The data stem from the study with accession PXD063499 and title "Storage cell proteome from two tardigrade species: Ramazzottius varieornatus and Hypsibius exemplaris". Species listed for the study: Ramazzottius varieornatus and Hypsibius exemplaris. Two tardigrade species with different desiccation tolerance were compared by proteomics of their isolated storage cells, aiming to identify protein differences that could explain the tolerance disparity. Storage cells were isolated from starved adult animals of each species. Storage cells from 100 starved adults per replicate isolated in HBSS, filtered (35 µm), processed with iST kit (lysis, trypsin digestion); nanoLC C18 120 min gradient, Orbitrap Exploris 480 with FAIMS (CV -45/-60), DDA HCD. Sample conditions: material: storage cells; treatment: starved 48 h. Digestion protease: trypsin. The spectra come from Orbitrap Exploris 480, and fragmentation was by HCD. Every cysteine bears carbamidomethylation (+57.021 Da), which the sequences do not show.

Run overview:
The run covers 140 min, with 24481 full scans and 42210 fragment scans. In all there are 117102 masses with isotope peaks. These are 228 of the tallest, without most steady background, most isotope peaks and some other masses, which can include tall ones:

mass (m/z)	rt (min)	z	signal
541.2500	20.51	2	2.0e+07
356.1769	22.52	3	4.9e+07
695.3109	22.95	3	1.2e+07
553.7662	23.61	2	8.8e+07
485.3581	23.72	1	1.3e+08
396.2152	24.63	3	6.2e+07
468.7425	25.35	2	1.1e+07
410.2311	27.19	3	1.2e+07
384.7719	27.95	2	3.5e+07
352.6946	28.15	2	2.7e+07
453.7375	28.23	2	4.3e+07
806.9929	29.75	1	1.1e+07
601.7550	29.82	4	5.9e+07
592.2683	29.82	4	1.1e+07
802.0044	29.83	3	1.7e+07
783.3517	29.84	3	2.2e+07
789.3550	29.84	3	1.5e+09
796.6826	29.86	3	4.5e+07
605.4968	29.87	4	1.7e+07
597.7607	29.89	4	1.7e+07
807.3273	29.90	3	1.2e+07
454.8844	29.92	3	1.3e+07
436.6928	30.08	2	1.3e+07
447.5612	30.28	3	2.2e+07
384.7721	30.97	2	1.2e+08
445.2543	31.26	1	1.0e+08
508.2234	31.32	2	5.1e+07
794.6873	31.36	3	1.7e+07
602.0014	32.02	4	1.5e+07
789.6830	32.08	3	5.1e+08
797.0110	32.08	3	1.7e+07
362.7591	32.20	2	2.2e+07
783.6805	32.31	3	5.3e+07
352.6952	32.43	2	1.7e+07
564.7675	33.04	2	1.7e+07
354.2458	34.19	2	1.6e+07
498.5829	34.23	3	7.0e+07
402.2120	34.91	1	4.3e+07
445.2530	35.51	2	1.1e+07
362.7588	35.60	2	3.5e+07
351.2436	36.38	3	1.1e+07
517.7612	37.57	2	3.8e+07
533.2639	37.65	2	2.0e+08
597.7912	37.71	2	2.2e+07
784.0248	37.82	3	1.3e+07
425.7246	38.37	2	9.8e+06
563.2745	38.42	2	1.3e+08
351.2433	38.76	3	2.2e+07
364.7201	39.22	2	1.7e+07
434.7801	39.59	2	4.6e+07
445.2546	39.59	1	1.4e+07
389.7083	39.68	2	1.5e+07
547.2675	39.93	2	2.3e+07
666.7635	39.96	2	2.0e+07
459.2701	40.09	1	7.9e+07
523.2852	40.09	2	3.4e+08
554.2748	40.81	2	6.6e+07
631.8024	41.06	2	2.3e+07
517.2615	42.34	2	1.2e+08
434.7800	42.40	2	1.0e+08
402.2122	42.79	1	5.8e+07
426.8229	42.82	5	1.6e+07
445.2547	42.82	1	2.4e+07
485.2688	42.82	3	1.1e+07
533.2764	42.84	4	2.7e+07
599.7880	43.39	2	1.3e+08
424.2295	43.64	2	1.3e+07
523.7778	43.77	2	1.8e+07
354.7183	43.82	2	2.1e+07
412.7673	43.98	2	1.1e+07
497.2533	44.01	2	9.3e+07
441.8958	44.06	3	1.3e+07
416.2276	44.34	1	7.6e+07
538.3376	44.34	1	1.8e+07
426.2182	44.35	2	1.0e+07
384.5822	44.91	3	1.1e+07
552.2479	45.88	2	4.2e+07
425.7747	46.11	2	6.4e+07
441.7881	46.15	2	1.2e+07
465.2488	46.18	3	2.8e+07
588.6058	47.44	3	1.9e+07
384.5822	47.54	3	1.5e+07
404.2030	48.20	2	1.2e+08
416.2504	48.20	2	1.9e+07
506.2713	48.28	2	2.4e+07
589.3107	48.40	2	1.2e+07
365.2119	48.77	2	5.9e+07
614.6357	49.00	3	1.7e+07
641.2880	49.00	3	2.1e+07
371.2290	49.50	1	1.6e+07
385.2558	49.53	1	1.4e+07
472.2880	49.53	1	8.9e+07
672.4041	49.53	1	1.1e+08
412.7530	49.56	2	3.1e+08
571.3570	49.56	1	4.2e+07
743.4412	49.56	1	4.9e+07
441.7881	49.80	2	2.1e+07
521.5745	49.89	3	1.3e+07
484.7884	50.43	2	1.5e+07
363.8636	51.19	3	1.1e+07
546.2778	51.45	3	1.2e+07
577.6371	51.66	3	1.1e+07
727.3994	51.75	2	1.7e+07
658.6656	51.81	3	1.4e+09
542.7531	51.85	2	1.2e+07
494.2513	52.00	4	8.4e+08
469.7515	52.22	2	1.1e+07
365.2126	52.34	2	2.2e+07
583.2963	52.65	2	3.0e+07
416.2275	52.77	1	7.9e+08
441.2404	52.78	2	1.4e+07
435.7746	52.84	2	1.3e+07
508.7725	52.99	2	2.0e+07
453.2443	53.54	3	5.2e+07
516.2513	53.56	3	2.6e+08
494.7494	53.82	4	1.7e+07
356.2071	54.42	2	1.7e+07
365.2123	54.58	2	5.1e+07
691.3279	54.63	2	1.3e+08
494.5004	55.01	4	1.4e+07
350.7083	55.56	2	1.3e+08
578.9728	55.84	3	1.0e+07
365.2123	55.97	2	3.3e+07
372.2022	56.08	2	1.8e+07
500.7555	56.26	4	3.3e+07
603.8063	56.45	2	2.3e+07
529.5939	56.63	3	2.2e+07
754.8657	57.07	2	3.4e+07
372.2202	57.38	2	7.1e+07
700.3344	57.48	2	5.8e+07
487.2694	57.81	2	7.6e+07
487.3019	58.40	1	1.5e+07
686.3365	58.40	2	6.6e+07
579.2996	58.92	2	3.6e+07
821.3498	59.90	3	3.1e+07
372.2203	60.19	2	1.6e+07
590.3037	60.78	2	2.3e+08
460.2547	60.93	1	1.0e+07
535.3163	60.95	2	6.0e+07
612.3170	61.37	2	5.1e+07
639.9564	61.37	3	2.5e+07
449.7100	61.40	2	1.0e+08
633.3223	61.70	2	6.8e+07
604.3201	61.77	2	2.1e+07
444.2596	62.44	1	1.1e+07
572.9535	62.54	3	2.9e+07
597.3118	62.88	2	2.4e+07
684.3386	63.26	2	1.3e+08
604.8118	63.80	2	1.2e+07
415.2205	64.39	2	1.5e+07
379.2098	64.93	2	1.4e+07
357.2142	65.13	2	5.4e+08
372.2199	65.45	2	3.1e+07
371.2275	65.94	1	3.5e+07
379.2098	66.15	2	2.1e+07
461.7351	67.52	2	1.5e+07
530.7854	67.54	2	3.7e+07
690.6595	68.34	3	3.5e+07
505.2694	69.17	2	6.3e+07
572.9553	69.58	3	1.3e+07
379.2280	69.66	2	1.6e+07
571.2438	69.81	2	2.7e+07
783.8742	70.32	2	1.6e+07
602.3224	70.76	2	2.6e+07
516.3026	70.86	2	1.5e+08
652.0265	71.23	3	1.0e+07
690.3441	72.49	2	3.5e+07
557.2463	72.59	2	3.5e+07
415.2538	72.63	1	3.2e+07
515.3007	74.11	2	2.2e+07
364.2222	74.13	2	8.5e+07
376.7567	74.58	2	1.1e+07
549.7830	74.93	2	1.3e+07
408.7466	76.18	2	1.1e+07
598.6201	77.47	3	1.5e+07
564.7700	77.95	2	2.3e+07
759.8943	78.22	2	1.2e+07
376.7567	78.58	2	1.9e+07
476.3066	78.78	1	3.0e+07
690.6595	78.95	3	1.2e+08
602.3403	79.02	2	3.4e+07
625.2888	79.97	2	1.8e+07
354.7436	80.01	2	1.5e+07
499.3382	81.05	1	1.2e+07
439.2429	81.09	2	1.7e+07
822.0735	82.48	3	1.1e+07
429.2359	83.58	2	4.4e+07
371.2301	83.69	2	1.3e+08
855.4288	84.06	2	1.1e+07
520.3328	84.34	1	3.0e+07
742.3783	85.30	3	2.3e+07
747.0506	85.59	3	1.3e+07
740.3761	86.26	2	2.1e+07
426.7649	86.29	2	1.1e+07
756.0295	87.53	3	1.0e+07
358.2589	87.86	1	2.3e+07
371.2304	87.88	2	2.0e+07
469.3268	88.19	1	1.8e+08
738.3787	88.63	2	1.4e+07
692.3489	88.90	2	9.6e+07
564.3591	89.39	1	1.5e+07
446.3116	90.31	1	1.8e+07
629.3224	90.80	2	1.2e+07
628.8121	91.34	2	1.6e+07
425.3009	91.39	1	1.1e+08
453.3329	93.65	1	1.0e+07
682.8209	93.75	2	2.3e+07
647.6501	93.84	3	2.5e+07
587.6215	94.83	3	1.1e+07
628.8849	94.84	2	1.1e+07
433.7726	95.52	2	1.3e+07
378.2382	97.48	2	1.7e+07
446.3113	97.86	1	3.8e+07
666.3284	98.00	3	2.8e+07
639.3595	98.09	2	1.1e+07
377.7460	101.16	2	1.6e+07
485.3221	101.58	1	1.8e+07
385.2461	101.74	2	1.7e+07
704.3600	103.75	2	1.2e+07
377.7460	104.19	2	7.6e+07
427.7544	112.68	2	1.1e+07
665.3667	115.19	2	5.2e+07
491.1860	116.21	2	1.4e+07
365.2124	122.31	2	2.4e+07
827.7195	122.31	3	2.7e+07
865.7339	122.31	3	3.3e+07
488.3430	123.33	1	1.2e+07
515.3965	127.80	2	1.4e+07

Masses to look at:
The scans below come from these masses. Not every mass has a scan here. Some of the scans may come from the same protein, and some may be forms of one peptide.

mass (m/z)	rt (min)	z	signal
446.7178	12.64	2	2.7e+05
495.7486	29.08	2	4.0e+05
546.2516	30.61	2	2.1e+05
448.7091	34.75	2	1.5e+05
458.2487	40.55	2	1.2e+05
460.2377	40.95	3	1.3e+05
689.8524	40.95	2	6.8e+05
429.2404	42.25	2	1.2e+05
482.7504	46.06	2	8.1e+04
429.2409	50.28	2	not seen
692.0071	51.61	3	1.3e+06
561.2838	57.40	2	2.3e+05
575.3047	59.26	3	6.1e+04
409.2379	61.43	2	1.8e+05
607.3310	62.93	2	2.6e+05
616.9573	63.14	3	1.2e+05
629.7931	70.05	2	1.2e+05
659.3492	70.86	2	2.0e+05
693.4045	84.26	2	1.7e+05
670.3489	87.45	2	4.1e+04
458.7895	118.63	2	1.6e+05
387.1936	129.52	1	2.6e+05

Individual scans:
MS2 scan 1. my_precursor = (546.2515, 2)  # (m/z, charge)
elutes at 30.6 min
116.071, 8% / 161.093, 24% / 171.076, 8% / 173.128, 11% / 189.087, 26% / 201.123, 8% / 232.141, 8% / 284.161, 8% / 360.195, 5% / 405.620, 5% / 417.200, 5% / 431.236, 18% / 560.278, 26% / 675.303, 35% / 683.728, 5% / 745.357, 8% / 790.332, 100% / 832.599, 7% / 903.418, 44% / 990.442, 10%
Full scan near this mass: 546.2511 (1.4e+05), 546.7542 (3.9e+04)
Fragment assignments: 232.141 -> y2, 360.195 -> y3, 431.236 -> y4, 560.278 -> y5, 675.303 -> y6, 790.332 -> y7, 903.418 -> y8, 990.442 -> y9, 189.087 -> b2, 417.200 -> b4, 171.076 -> b2-H2O, 284.161 -> b3-H2O, 161.093 -> a2, 173.128 -> internal-SI-CO, 201.123 -> internal-SI
Putative IDs:
* TSIDDEAQGR	99%
From: A to I editase domain-containing protein (BV898_04359, A0A1W0X2U6)

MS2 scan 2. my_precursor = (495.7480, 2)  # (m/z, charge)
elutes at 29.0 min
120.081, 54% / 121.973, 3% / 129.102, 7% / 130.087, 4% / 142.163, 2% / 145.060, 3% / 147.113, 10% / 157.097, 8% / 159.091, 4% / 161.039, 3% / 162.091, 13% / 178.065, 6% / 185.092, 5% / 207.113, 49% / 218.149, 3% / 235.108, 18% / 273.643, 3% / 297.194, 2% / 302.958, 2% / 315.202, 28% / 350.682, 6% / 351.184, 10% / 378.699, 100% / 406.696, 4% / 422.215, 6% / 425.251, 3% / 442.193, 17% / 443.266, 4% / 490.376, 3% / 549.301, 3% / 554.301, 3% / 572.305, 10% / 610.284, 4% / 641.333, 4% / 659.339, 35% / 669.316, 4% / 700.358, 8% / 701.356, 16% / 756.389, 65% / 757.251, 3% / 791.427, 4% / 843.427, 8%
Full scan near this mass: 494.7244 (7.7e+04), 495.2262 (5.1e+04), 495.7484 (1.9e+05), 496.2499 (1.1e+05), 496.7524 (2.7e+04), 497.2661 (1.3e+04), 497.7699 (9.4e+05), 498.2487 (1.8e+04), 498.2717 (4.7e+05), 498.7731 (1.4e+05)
Fragment assignments: 147.113 -> y1, 218.149 -> y2, 315.202 -> y3, 443.266 -> y4, 572.305 -> y5, 659.339 -> y6, 756.389 -> y7, 378.699 -> y7++, 843.427 -> y8, 422.215 -> y8++, 235.108 -> b2, 129.102 -> y1-H2O, 130.087 -> y1-NH3, 297.194 -> y3-H2O, 425.251 -> y4-H2O, 641.333 -> y6-H2O, 207.113 -> a2, 157.097 -> internal-SP-CO, 185.092 -> internal-SP, 442.193 -> internal-PSEQ, 610.284 -> internal-PSEQPA, 120.081 -> F immonium
Putative IDs:
* FSPSEQPAK	99%
From: Calponin-homology (CH) domain-containing protein (BV898_16765, A0A9X6NE47)

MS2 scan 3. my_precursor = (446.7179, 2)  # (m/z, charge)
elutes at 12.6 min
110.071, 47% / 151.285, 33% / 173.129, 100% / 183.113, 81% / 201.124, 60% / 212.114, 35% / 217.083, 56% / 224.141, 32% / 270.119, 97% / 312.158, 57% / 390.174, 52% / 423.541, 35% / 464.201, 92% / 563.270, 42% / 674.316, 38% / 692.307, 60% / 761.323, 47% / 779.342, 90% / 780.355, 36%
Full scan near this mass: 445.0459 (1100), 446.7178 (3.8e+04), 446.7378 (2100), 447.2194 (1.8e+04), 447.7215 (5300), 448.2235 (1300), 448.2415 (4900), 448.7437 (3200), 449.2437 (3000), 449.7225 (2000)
Fragment assignments: 270.119 -> y2, 464.201 -> y4, 563.270 -> y5, 692.307 -> y6, 779.342 -> y7, 390.174 -> y7++, 201.124 -> b2, 312.158 -> b6++, 761.323 -> y7-H2O, 183.113 -> b2-H2O, 173.129 -> a2, 217.083 -> internal-SE, 110.071 -> H immonium
Putative IDs:
* LSEVGHNH	90%
From: Calponin-homology (CH) domain-containing protein (BV898_16765, A0A9X6NE47)

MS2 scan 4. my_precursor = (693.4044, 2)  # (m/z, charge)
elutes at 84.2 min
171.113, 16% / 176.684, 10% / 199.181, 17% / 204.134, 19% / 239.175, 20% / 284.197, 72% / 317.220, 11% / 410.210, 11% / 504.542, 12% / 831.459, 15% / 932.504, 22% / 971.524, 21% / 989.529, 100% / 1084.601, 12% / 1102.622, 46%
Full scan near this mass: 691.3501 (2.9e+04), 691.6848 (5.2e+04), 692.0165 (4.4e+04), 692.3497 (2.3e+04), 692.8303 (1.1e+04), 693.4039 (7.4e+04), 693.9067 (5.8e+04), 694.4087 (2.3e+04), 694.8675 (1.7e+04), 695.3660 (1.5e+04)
Fragment assignments: 204.134 -> y2, 317.220 -> y3, 831.459 -> y8, 932.504 -> y9, 989.529 -> y10, 1102.622 -> y11, 171.113 -> b2, 284.197 -> b3, 971.524 -> y10-H2O, 1084.601 -> y11-H2O
Putative IDs:
* GIIIGTGLNTEIGK	99%
From: Calcium-transporting ATPase (BV898_16107, A0A9X6RKZ4)

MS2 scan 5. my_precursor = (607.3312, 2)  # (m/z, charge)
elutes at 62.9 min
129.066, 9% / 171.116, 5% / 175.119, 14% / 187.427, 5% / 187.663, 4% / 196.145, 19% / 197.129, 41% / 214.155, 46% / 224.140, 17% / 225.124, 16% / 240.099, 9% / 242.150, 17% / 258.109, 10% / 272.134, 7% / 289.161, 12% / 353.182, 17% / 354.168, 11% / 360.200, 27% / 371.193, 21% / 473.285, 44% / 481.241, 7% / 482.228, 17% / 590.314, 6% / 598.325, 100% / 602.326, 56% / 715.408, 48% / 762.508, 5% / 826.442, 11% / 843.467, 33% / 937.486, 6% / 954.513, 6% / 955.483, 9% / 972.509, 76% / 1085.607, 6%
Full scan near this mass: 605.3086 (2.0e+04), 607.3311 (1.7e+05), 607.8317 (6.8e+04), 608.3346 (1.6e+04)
Fragment assignments: 175.119 -> y1, 289.161 -> y2, 360.200 -> y3, 473.285 -> y4, 602.326 -> y5, 715.408 -> y6, 843.467 -> y7, 972.509 -> y8, 1085.607 -> y9, 242.150 -> b2, 371.193 -> b3, 272.134 -> y2-NH3, 826.442 -> y7-NH3, 955.483 -> y8-NH3, 224.140 -> b2-H2O, 225.124 -> b2-NH3, 353.182 -> b3-H2O, 354.168 -> b3-NH3, 481.241 -> b4-H2O, 482.228 -> b4-NH3, 214.155 -> a2, 598.325 -> p-H2O++, 240.099 -> internal-EQ-H2O, 258.109 -> internal-EQ
Putative IDs:
* QLEQLELANR	99%
From: Eukaryotic translation initiation factor 2 subunit 1 (BV898_14636, A0A9X6N9R7)

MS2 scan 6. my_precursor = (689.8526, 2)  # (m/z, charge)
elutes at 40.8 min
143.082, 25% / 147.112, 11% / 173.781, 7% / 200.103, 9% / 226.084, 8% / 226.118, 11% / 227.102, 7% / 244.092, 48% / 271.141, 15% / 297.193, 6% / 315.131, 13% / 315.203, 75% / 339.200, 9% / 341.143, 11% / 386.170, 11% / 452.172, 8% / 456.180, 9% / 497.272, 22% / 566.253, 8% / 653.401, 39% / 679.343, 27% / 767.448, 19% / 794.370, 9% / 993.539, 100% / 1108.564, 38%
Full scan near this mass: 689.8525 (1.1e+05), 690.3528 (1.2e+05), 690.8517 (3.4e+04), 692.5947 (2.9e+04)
Fragment assignments: 147.112 -> y1, 315.203 -> y3, 653.401 -> y6, 767.448 -> y7, 993.539 -> y9, 497.272 -> y9++, 1108.564 -> y10, 143.082 -> b2, 271.141 -> b3, 386.170 -> b4, 297.193 -> y3-H2O, 200.103 -> internal-AQ, 226.118 -> internal-PQ, 227.102 -> internal-PE, 244.092 -> internal-QD, 315.131 -> internal-AQD, 341.143 -> internal-QDP, 679.343 -> internal-PENPQI
Putative IDs:
* AAQDPENPQIPAK	99%
From: Death-associated protein 1 (BV898_04362, A0A1W0X2Q6)

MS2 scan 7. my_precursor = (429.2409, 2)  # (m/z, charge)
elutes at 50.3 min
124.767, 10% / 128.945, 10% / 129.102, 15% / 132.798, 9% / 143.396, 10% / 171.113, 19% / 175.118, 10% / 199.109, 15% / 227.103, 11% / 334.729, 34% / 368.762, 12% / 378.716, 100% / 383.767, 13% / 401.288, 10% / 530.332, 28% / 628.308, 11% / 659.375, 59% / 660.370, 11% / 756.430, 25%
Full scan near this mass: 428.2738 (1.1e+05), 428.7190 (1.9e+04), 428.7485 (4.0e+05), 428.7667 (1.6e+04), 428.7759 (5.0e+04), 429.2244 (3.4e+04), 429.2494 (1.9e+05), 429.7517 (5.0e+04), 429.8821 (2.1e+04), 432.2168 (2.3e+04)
Fragment assignments: 175.118 -> y1, 401.288 -> y3, 530.332 -> y4, 659.375 -> y5, 756.430 -> y6, 378.716 -> y6++, 199.109 -> b2, 171.113 -> a2, 227.103 -> internal-PE
Putative IDs:
* TPEEIIR	90%
* TPEELLR	10%
I/L variants: identical fragment masses.
From: Calcium-transporting ATPase (BV898_16107, A0A9X6RKZ4)

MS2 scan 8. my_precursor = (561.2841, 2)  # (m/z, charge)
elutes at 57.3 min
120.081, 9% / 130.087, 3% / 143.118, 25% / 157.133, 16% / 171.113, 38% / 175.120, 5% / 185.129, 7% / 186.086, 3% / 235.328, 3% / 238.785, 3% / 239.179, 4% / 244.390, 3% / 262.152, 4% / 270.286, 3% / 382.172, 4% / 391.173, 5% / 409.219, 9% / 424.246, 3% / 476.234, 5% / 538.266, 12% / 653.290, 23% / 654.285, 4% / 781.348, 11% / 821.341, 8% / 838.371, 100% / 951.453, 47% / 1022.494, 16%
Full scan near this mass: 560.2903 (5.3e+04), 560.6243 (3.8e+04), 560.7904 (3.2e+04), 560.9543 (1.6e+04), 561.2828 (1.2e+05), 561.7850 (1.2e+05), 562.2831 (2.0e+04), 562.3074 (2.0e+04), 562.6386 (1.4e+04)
Fragment assignments: 175.120 -> y1, 262.152 -> y2, 409.219 -> y3, 538.266 -> y4, 653.290 -> y5, 781.348 -> y6, 391.173 -> y6++, 838.371 -> y7, 951.453 -> y8, 476.234 -> y8++, 1022.494 -> y9, 171.113 -> b2, 382.172 -> y6-H2O++, 821.341 -> y7-NH3, 143.118 -> a2, 157.133 -> internal-AL-CO, 185.129 -> internal-AL, 186.086 -> internal-GQ, 120.081 -> F immonium
Putative IDs:
* VALGQDEFSR	99%
From: A to I editase domain-containing protein (BV898_04359, A0A1W0X2U6)

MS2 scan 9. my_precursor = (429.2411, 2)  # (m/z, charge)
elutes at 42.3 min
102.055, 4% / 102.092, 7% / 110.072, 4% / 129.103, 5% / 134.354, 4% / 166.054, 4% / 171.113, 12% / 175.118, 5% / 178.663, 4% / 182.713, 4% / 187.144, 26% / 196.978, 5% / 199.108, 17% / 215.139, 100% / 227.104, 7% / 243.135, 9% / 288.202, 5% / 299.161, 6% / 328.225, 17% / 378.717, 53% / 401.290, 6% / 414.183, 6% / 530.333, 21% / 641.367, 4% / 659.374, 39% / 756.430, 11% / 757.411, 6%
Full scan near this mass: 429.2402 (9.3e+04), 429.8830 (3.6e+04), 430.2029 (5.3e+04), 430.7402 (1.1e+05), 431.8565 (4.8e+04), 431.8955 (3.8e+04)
Same precursor as scan 7, but 8 min earlier. Shared peaks include scan 7's b2, y1, y3, y4, y5, y6 and y6++.
Fragment assignments: 175.118 -> y1, 288.202 -> y2, 401.290 -> y3, 530.333 -> y4, 659.374 -> y5, 756.430 -> y6, 378.717 -> y6++, 199.108 -> b2, 641.367 -> y5-H2O, 171.113 -> a2, 215.139 -> internal-EI-CO, 227.104 -> internal-PE, 243.135 -> internal-EI, 102.055 -> E immonium
Putative IDs:
* TPEEIIR	90%
* TPEELLR	10%
I/L variants: identical fragment masses.
From: Calcium-transporting ATPase (BV898_16107, A0A9X6RKZ4)

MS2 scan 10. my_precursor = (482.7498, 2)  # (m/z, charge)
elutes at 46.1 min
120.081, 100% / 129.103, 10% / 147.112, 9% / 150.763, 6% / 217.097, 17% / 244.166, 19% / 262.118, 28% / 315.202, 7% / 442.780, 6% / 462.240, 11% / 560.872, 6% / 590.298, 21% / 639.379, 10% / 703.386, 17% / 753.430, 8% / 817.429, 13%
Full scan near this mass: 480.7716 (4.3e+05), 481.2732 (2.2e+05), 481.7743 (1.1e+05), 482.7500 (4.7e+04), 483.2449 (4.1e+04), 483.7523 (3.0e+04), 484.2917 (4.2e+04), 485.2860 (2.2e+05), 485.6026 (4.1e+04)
Fragment assignments: 147.112 -> y1, 244.166 -> y2, 315.202 -> y3, 462.240 -> y4, 590.298 -> y5, 703.386 -> y6, 817.429 -> y7, 262.118 -> b2, 129.103 -> y1-H2O, 639.379 -> y6-CH4SO, 753.430 -> y7-CH4SO, 120.081 -> F immonium
Putative IDs:
* FNIQM(ox)APK	99%
From: Eukaryotic translation initiation factor 2 subunit 1 (BV898_14636, A0A9X6N9R7)

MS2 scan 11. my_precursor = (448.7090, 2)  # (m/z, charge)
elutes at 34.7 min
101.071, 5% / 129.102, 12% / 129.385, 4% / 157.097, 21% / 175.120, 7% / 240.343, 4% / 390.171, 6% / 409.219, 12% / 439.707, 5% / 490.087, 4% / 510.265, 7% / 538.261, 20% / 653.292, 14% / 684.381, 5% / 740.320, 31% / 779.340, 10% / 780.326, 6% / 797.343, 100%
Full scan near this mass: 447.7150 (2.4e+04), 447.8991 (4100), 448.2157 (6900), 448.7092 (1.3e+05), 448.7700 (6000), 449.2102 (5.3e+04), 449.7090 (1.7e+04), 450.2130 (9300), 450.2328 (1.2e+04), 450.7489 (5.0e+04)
Fragment assignments: 175.120 -> y1, 409.219 -> y3, 538.261 -> y4, 653.292 -> y5, 740.320 -> y6, 797.343 -> y7, 157.097 -> b2, 390.171 -> y7-H2O++, 129.102 -> a2, 439.707 -> p-H2O++
Putative IDs:
* VGSDEFSR	99%
From: A to I editase domain-containing protein (BV898_04359, A0A1W0X2U6)

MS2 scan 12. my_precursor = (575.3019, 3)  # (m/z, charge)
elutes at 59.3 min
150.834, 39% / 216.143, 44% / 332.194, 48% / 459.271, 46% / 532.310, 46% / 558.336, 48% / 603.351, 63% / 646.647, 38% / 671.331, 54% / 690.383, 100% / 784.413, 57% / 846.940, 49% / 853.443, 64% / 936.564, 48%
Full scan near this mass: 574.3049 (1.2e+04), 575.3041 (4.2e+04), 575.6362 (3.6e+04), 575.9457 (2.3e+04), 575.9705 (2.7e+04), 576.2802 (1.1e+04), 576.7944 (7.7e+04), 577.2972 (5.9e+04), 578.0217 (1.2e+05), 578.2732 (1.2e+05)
Fragment assignments: 332.194 -> y3, 532.310 -> y5, 603.351 -> y6, 690.383 -> y7, 853.443 -> y8, 671.331 -> b6, 784.413 -> b7
Putative IDs:
* KIGEENLSYSALSGQK	90%
From: Calcium-transporting ATPase (BV898_16107, A0A9X6RKZ4)

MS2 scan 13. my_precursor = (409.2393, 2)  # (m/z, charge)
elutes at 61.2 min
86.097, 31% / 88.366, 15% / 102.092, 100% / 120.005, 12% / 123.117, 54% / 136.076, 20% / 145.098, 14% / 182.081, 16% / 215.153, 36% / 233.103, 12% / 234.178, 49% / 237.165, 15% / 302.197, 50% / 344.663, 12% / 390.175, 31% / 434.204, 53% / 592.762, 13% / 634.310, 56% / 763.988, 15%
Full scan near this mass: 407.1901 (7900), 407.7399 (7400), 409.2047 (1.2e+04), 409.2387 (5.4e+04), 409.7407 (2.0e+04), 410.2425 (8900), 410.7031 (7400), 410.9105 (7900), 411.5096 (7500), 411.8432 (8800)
Fragment assignments: -
Putative IDs: not identified

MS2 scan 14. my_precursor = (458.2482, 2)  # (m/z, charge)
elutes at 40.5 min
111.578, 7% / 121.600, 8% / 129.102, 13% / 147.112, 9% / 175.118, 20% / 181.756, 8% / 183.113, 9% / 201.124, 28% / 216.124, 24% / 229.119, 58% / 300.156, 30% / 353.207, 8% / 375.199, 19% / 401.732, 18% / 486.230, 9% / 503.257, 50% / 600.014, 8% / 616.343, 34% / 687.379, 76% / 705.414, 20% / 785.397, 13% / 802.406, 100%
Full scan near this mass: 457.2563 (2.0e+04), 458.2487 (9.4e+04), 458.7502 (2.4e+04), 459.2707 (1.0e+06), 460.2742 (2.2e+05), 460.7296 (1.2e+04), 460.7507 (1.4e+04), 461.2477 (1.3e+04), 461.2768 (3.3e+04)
Fragment assignments: 175.118 -> y1, 375.199 -> y3, 503.257 -> y4, 616.343 -> y5, 687.379 -> y6, 802.406 -> y7, 229.119 -> b2, 300.156 -> b3, 486.230 -> y4-NH3, 201.124 -> a2
Putative IDs:
* IDALQAER	99%
From: NADH dehydrogenase [ubiquinone] 1 beta subcomplex subunit 5, mitochondrial (BV898_16077, A0A9X6NCI3)

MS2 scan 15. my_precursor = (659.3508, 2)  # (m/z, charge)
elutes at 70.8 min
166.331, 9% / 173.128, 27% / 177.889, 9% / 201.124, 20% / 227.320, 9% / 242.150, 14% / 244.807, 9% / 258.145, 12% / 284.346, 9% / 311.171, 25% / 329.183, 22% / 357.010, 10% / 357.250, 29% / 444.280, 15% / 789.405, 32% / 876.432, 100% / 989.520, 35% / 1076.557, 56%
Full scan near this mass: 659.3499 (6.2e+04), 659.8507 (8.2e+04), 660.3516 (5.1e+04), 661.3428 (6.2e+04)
Fragment assignments: 357.250 -> y3, 444.280 -> y4, 789.405 -> y7, 876.432 -> y8, 989.520 -> y9, 1076.557 -> y10, 242.150 -> b3, 329.183 -> b4, 311.171 -> b4-H2O, 173.128 -> internal-LS-CO, 201.124 -> internal-LS, 258.145 -> internal-GLS
Putative IDs:
* AGLSLSTEDSPIK	99%
From: Eukaryotic translation initiation factor 2 subunit 1 (BV898_14636, A0A9X6N9R7)

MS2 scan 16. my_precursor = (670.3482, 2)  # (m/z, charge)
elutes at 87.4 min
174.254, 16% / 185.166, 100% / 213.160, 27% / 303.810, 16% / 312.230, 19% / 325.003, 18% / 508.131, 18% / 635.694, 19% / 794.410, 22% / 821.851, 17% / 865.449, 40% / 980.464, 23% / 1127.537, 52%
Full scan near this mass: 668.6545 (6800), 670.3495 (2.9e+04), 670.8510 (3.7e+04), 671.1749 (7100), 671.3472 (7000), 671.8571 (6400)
Fragment assignments: 794.410 -> y7, 865.449 -> y8, 980.464 -> y9, 1127.537 -> y10, 213.160 -> b2, 185.166 -> a2
Putative IDs:
* IVFDAGQSVFEK	45%
* LVFDAGQSVFEK	45%
I/L variants: identical fragment masses.
From: Cysteine and histidine-rich domain-containing protein 1 (BV898_02588, A0A1W0X7T4)

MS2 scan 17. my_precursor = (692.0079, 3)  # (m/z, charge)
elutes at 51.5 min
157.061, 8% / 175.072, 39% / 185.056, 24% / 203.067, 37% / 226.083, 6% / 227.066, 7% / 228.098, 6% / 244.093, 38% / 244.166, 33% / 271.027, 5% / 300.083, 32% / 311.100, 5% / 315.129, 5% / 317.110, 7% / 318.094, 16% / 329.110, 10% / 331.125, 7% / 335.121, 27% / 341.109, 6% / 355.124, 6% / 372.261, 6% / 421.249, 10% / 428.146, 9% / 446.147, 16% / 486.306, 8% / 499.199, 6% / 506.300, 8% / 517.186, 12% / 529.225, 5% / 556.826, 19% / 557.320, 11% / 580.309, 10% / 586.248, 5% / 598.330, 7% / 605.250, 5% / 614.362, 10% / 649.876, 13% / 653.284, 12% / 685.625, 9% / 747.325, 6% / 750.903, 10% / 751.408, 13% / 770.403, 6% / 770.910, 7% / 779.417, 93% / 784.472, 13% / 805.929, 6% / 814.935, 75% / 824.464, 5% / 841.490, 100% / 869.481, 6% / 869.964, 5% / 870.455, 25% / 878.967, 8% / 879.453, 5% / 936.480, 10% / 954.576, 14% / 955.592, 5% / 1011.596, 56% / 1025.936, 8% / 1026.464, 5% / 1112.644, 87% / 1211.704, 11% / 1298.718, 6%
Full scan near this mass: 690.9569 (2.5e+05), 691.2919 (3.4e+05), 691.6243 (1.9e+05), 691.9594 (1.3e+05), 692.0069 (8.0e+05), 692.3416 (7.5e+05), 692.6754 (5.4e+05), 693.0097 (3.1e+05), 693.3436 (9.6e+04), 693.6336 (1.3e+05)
Fragment assignments: 244.166 -> y2, 372.261 -> y3, 486.306 -> y4, 614.362 -> y5, 784.472 -> y7, 841.490 -> y8, 421.249 -> y8++, 954.576 -> y9, 1011.596 -> y10, 506.300 -> y10++, 1112.644 -> y11, 556.826 -> y11++, 1211.704 -> y12, 649.876 -> y13++, 750.903 -> y15++, 779.417 -> y16++, 814.935 -> y17++, 878.967 -> y18++, 936.480 -> y19++, 203.067 -> b2, 318.094 -> b3, 517.186 -> b5, 824.464 -> y8-NH3, 770.910 -> y16-NH3++, 805.929 -> y17-H2O++, 869.964 -> y18-H2O++, 870.455 -> y18-NH3++, 185.056 -> b2-H2O, 300.083 -> b3-H2O, 428.146 -> b4-H2O, 175.072 -> a2, 244.093 -> internal-DQ, 315.129 -> internal-DQA, 331.125 -> internal-SDQ, 751.408 -> y15++ 13C
Putative IDs:
* DSDQAGDSSVTGIGGLQNKPK	99%
From: Death-associated protein 1 (BV898_04362, A0A1W0X2Q6)

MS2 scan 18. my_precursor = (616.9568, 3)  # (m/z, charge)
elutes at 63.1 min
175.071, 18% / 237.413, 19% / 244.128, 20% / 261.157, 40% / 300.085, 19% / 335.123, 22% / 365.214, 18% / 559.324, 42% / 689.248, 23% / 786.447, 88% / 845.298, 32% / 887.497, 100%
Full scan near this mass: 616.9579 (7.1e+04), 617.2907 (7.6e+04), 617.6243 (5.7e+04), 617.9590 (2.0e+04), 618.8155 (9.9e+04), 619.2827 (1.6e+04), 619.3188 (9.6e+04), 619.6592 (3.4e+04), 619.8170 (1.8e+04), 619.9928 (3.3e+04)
Compared with scan 17, the neutral mass is about 225.15 Da lighter. Shifted by that mass: scan 17's y4 to 261.157 (y2 here), y7 to 559.324 (y5 here), y10 to 786.447 (y8 here), y11 to 887.497 (y9 here).
Fragment assignments: 261.157 -> y2, 559.324 -> y5, 365.214 -> y7++, 786.447 -> y8, 887.497 -> y9, 689.248 -> b7, 244.128 -> y2-NH3, 300.085 -> b3-H2O, 845.298 -> b9-H2O, 175.071 -> a2
Putative IDs:
* DSDQAGDSSVTGIGGLQNK	90%
From: Death-associated protein 1 (BV898_04362, A0A1W0X2Q6)

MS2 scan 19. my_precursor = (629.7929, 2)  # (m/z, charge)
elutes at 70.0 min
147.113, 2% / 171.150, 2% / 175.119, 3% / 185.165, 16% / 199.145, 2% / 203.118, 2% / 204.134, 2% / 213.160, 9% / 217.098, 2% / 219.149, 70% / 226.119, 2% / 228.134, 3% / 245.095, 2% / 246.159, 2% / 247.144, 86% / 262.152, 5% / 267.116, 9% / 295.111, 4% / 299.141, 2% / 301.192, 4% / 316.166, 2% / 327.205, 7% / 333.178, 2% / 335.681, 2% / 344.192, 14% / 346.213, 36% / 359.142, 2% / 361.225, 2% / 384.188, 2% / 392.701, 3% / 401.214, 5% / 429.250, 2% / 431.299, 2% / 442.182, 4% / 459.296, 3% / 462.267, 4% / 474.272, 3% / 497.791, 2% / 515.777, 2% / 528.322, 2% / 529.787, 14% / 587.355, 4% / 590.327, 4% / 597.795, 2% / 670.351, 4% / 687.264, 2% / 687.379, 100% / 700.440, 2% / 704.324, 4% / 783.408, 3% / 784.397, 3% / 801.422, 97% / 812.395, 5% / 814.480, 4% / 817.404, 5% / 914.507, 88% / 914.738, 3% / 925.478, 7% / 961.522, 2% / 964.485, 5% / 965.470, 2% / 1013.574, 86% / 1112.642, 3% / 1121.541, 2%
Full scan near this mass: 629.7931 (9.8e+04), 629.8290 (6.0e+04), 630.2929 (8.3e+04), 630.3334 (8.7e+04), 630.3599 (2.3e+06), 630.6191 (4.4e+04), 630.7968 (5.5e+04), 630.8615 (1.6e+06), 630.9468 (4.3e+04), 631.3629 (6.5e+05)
Fragment assignments: 147.113 -> y1, 204.134 -> y2, 333.178 -> y3, 704.324 -> y6, 817.404 -> y7, 964.485 -> y8, 295.111 -> b2, 442.182 -> b3, 267.116 -> a2, 597.795 -> p-CH4SO++
Putative IDs:
* M(ox)FFLDQQEGK	55%
* M(ox)FFIDQQEGK	30%
I/L variants: identical fragment masses.
From: Calcium-transporting ATPase (BV898_16107, A0A9X6RKZ4)

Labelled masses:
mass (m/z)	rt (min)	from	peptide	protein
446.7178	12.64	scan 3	LSEVGHNH	Calponin-homology (CH) domain-containing protein (A0A9X6NE47)
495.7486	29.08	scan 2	FSPSEQPAK	Calponin-homology (CH) domain-containing protein (A0A9X6NE47)
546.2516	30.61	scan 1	TSIDDEAQGR	A to I editase domain-containing protein (A0A1W0X2U6)
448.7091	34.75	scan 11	VGSDEFSR	A to I editase domain-containing protein (A0A1W0X2U6)
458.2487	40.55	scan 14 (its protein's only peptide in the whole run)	IDALQAER	NADH dehydrogenase [ubiquinone] 1 beta subcomplex subunit 5, mitochondrial (A0A9X6NCI3) (rests on one peptide)
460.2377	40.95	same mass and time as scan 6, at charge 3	AAQDPENPQIPAK	Death-associated protein 1 (A0A1W0X2Q6)
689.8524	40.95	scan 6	AAQDPENPQIPAK	Death-associated protein 1 (A0A1W0X2Q6)
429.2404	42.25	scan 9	TPEEIIR	Calcium-transporting ATPase (A0A9X6RKZ4)
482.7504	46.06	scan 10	FNIQM(ox)APK	Eukaryotic translation initiation factor 2 subunit 1 (A0A9X6N9R7)
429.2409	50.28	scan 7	TPEEIIR	Calcium-transporting ATPase (A0A9X6RKZ4)
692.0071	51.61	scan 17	DSDQAGDSSVTGIGGLQNKPK	Death-associated protein 1 (A0A1W0X2Q6)
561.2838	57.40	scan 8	VALGQDEFSR	A to I editase domain-containing protein (A0A1W0X2U6)
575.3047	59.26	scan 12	KIGEENLSYSALSGQK	Calcium-transporting ATPase (A0A9X6RKZ4)
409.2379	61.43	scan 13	no label	-
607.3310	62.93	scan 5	QLEQLELANR	Eukaryotic translation initiation factor 2 subunit 1 (A0A9X6N9R7)
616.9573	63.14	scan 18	DSDQAGDSSVTGIGGLQNK	Death-associated protein 1 (A0A1W0X2Q6)
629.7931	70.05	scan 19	M(ox)FFLDQQEGK (I or L uncertain)	Calcium-transporting ATPase (A0A9X6RKZ4)
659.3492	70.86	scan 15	AGLSLSTEDSPIK	Eukaryotic translation initiation factor 2 subunit 1 (A0A9X6N9R7)
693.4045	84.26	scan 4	GIIIGTGLNTEIGK	Calcium-transporting ATPase (A0A9X6RKZ4)
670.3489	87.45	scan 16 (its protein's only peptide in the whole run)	IVFDAGQSVFEK (I or L uncertain)	Cysteine and histidine-rich domain-containing protein 1 (A0A1W0X7T4) (rests on one peptide)
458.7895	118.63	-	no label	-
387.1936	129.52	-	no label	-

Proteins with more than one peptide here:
- Scans 1, 8 and 11: 3 peptides of A to I editase domain-containing protein (BV898_04359, A0A1W0X2U6). These scans cover residues 773-782, 871-880 and 931-938 of its 990 residues.
- Scans 2 and 3: 2 peptides of Calponin-homology (CH) domain-containing protein (BV898_16765, A0A9X6NE47). These scans cover residues 59-67 and 129-136 of its 136 residues.
- Scans 4, 7, 9, 12 and 19: 4 peptides of Calcium-transporting ATPase (BV898_16107, A0A9X6RKZ4). These scans cover residues 8-14, 224-237, 369-378 and 994-1009 of its 1016 residues.
- Scans 5, 10 and 15: 3 peptides of Eukaryotic translation initiation factor 2 subunit 1 (BV898_14636, A0A9X6N9R7). These scans cover residues 212-224, 268-275 and 288-297 of its 331 residues.
- Scans 6, 17 and 18: 3 peptides of Death-associated protein 1 (BV898_04362, A0A1W0X2Q6). These scans cover residues 38-71 of its 137 residues.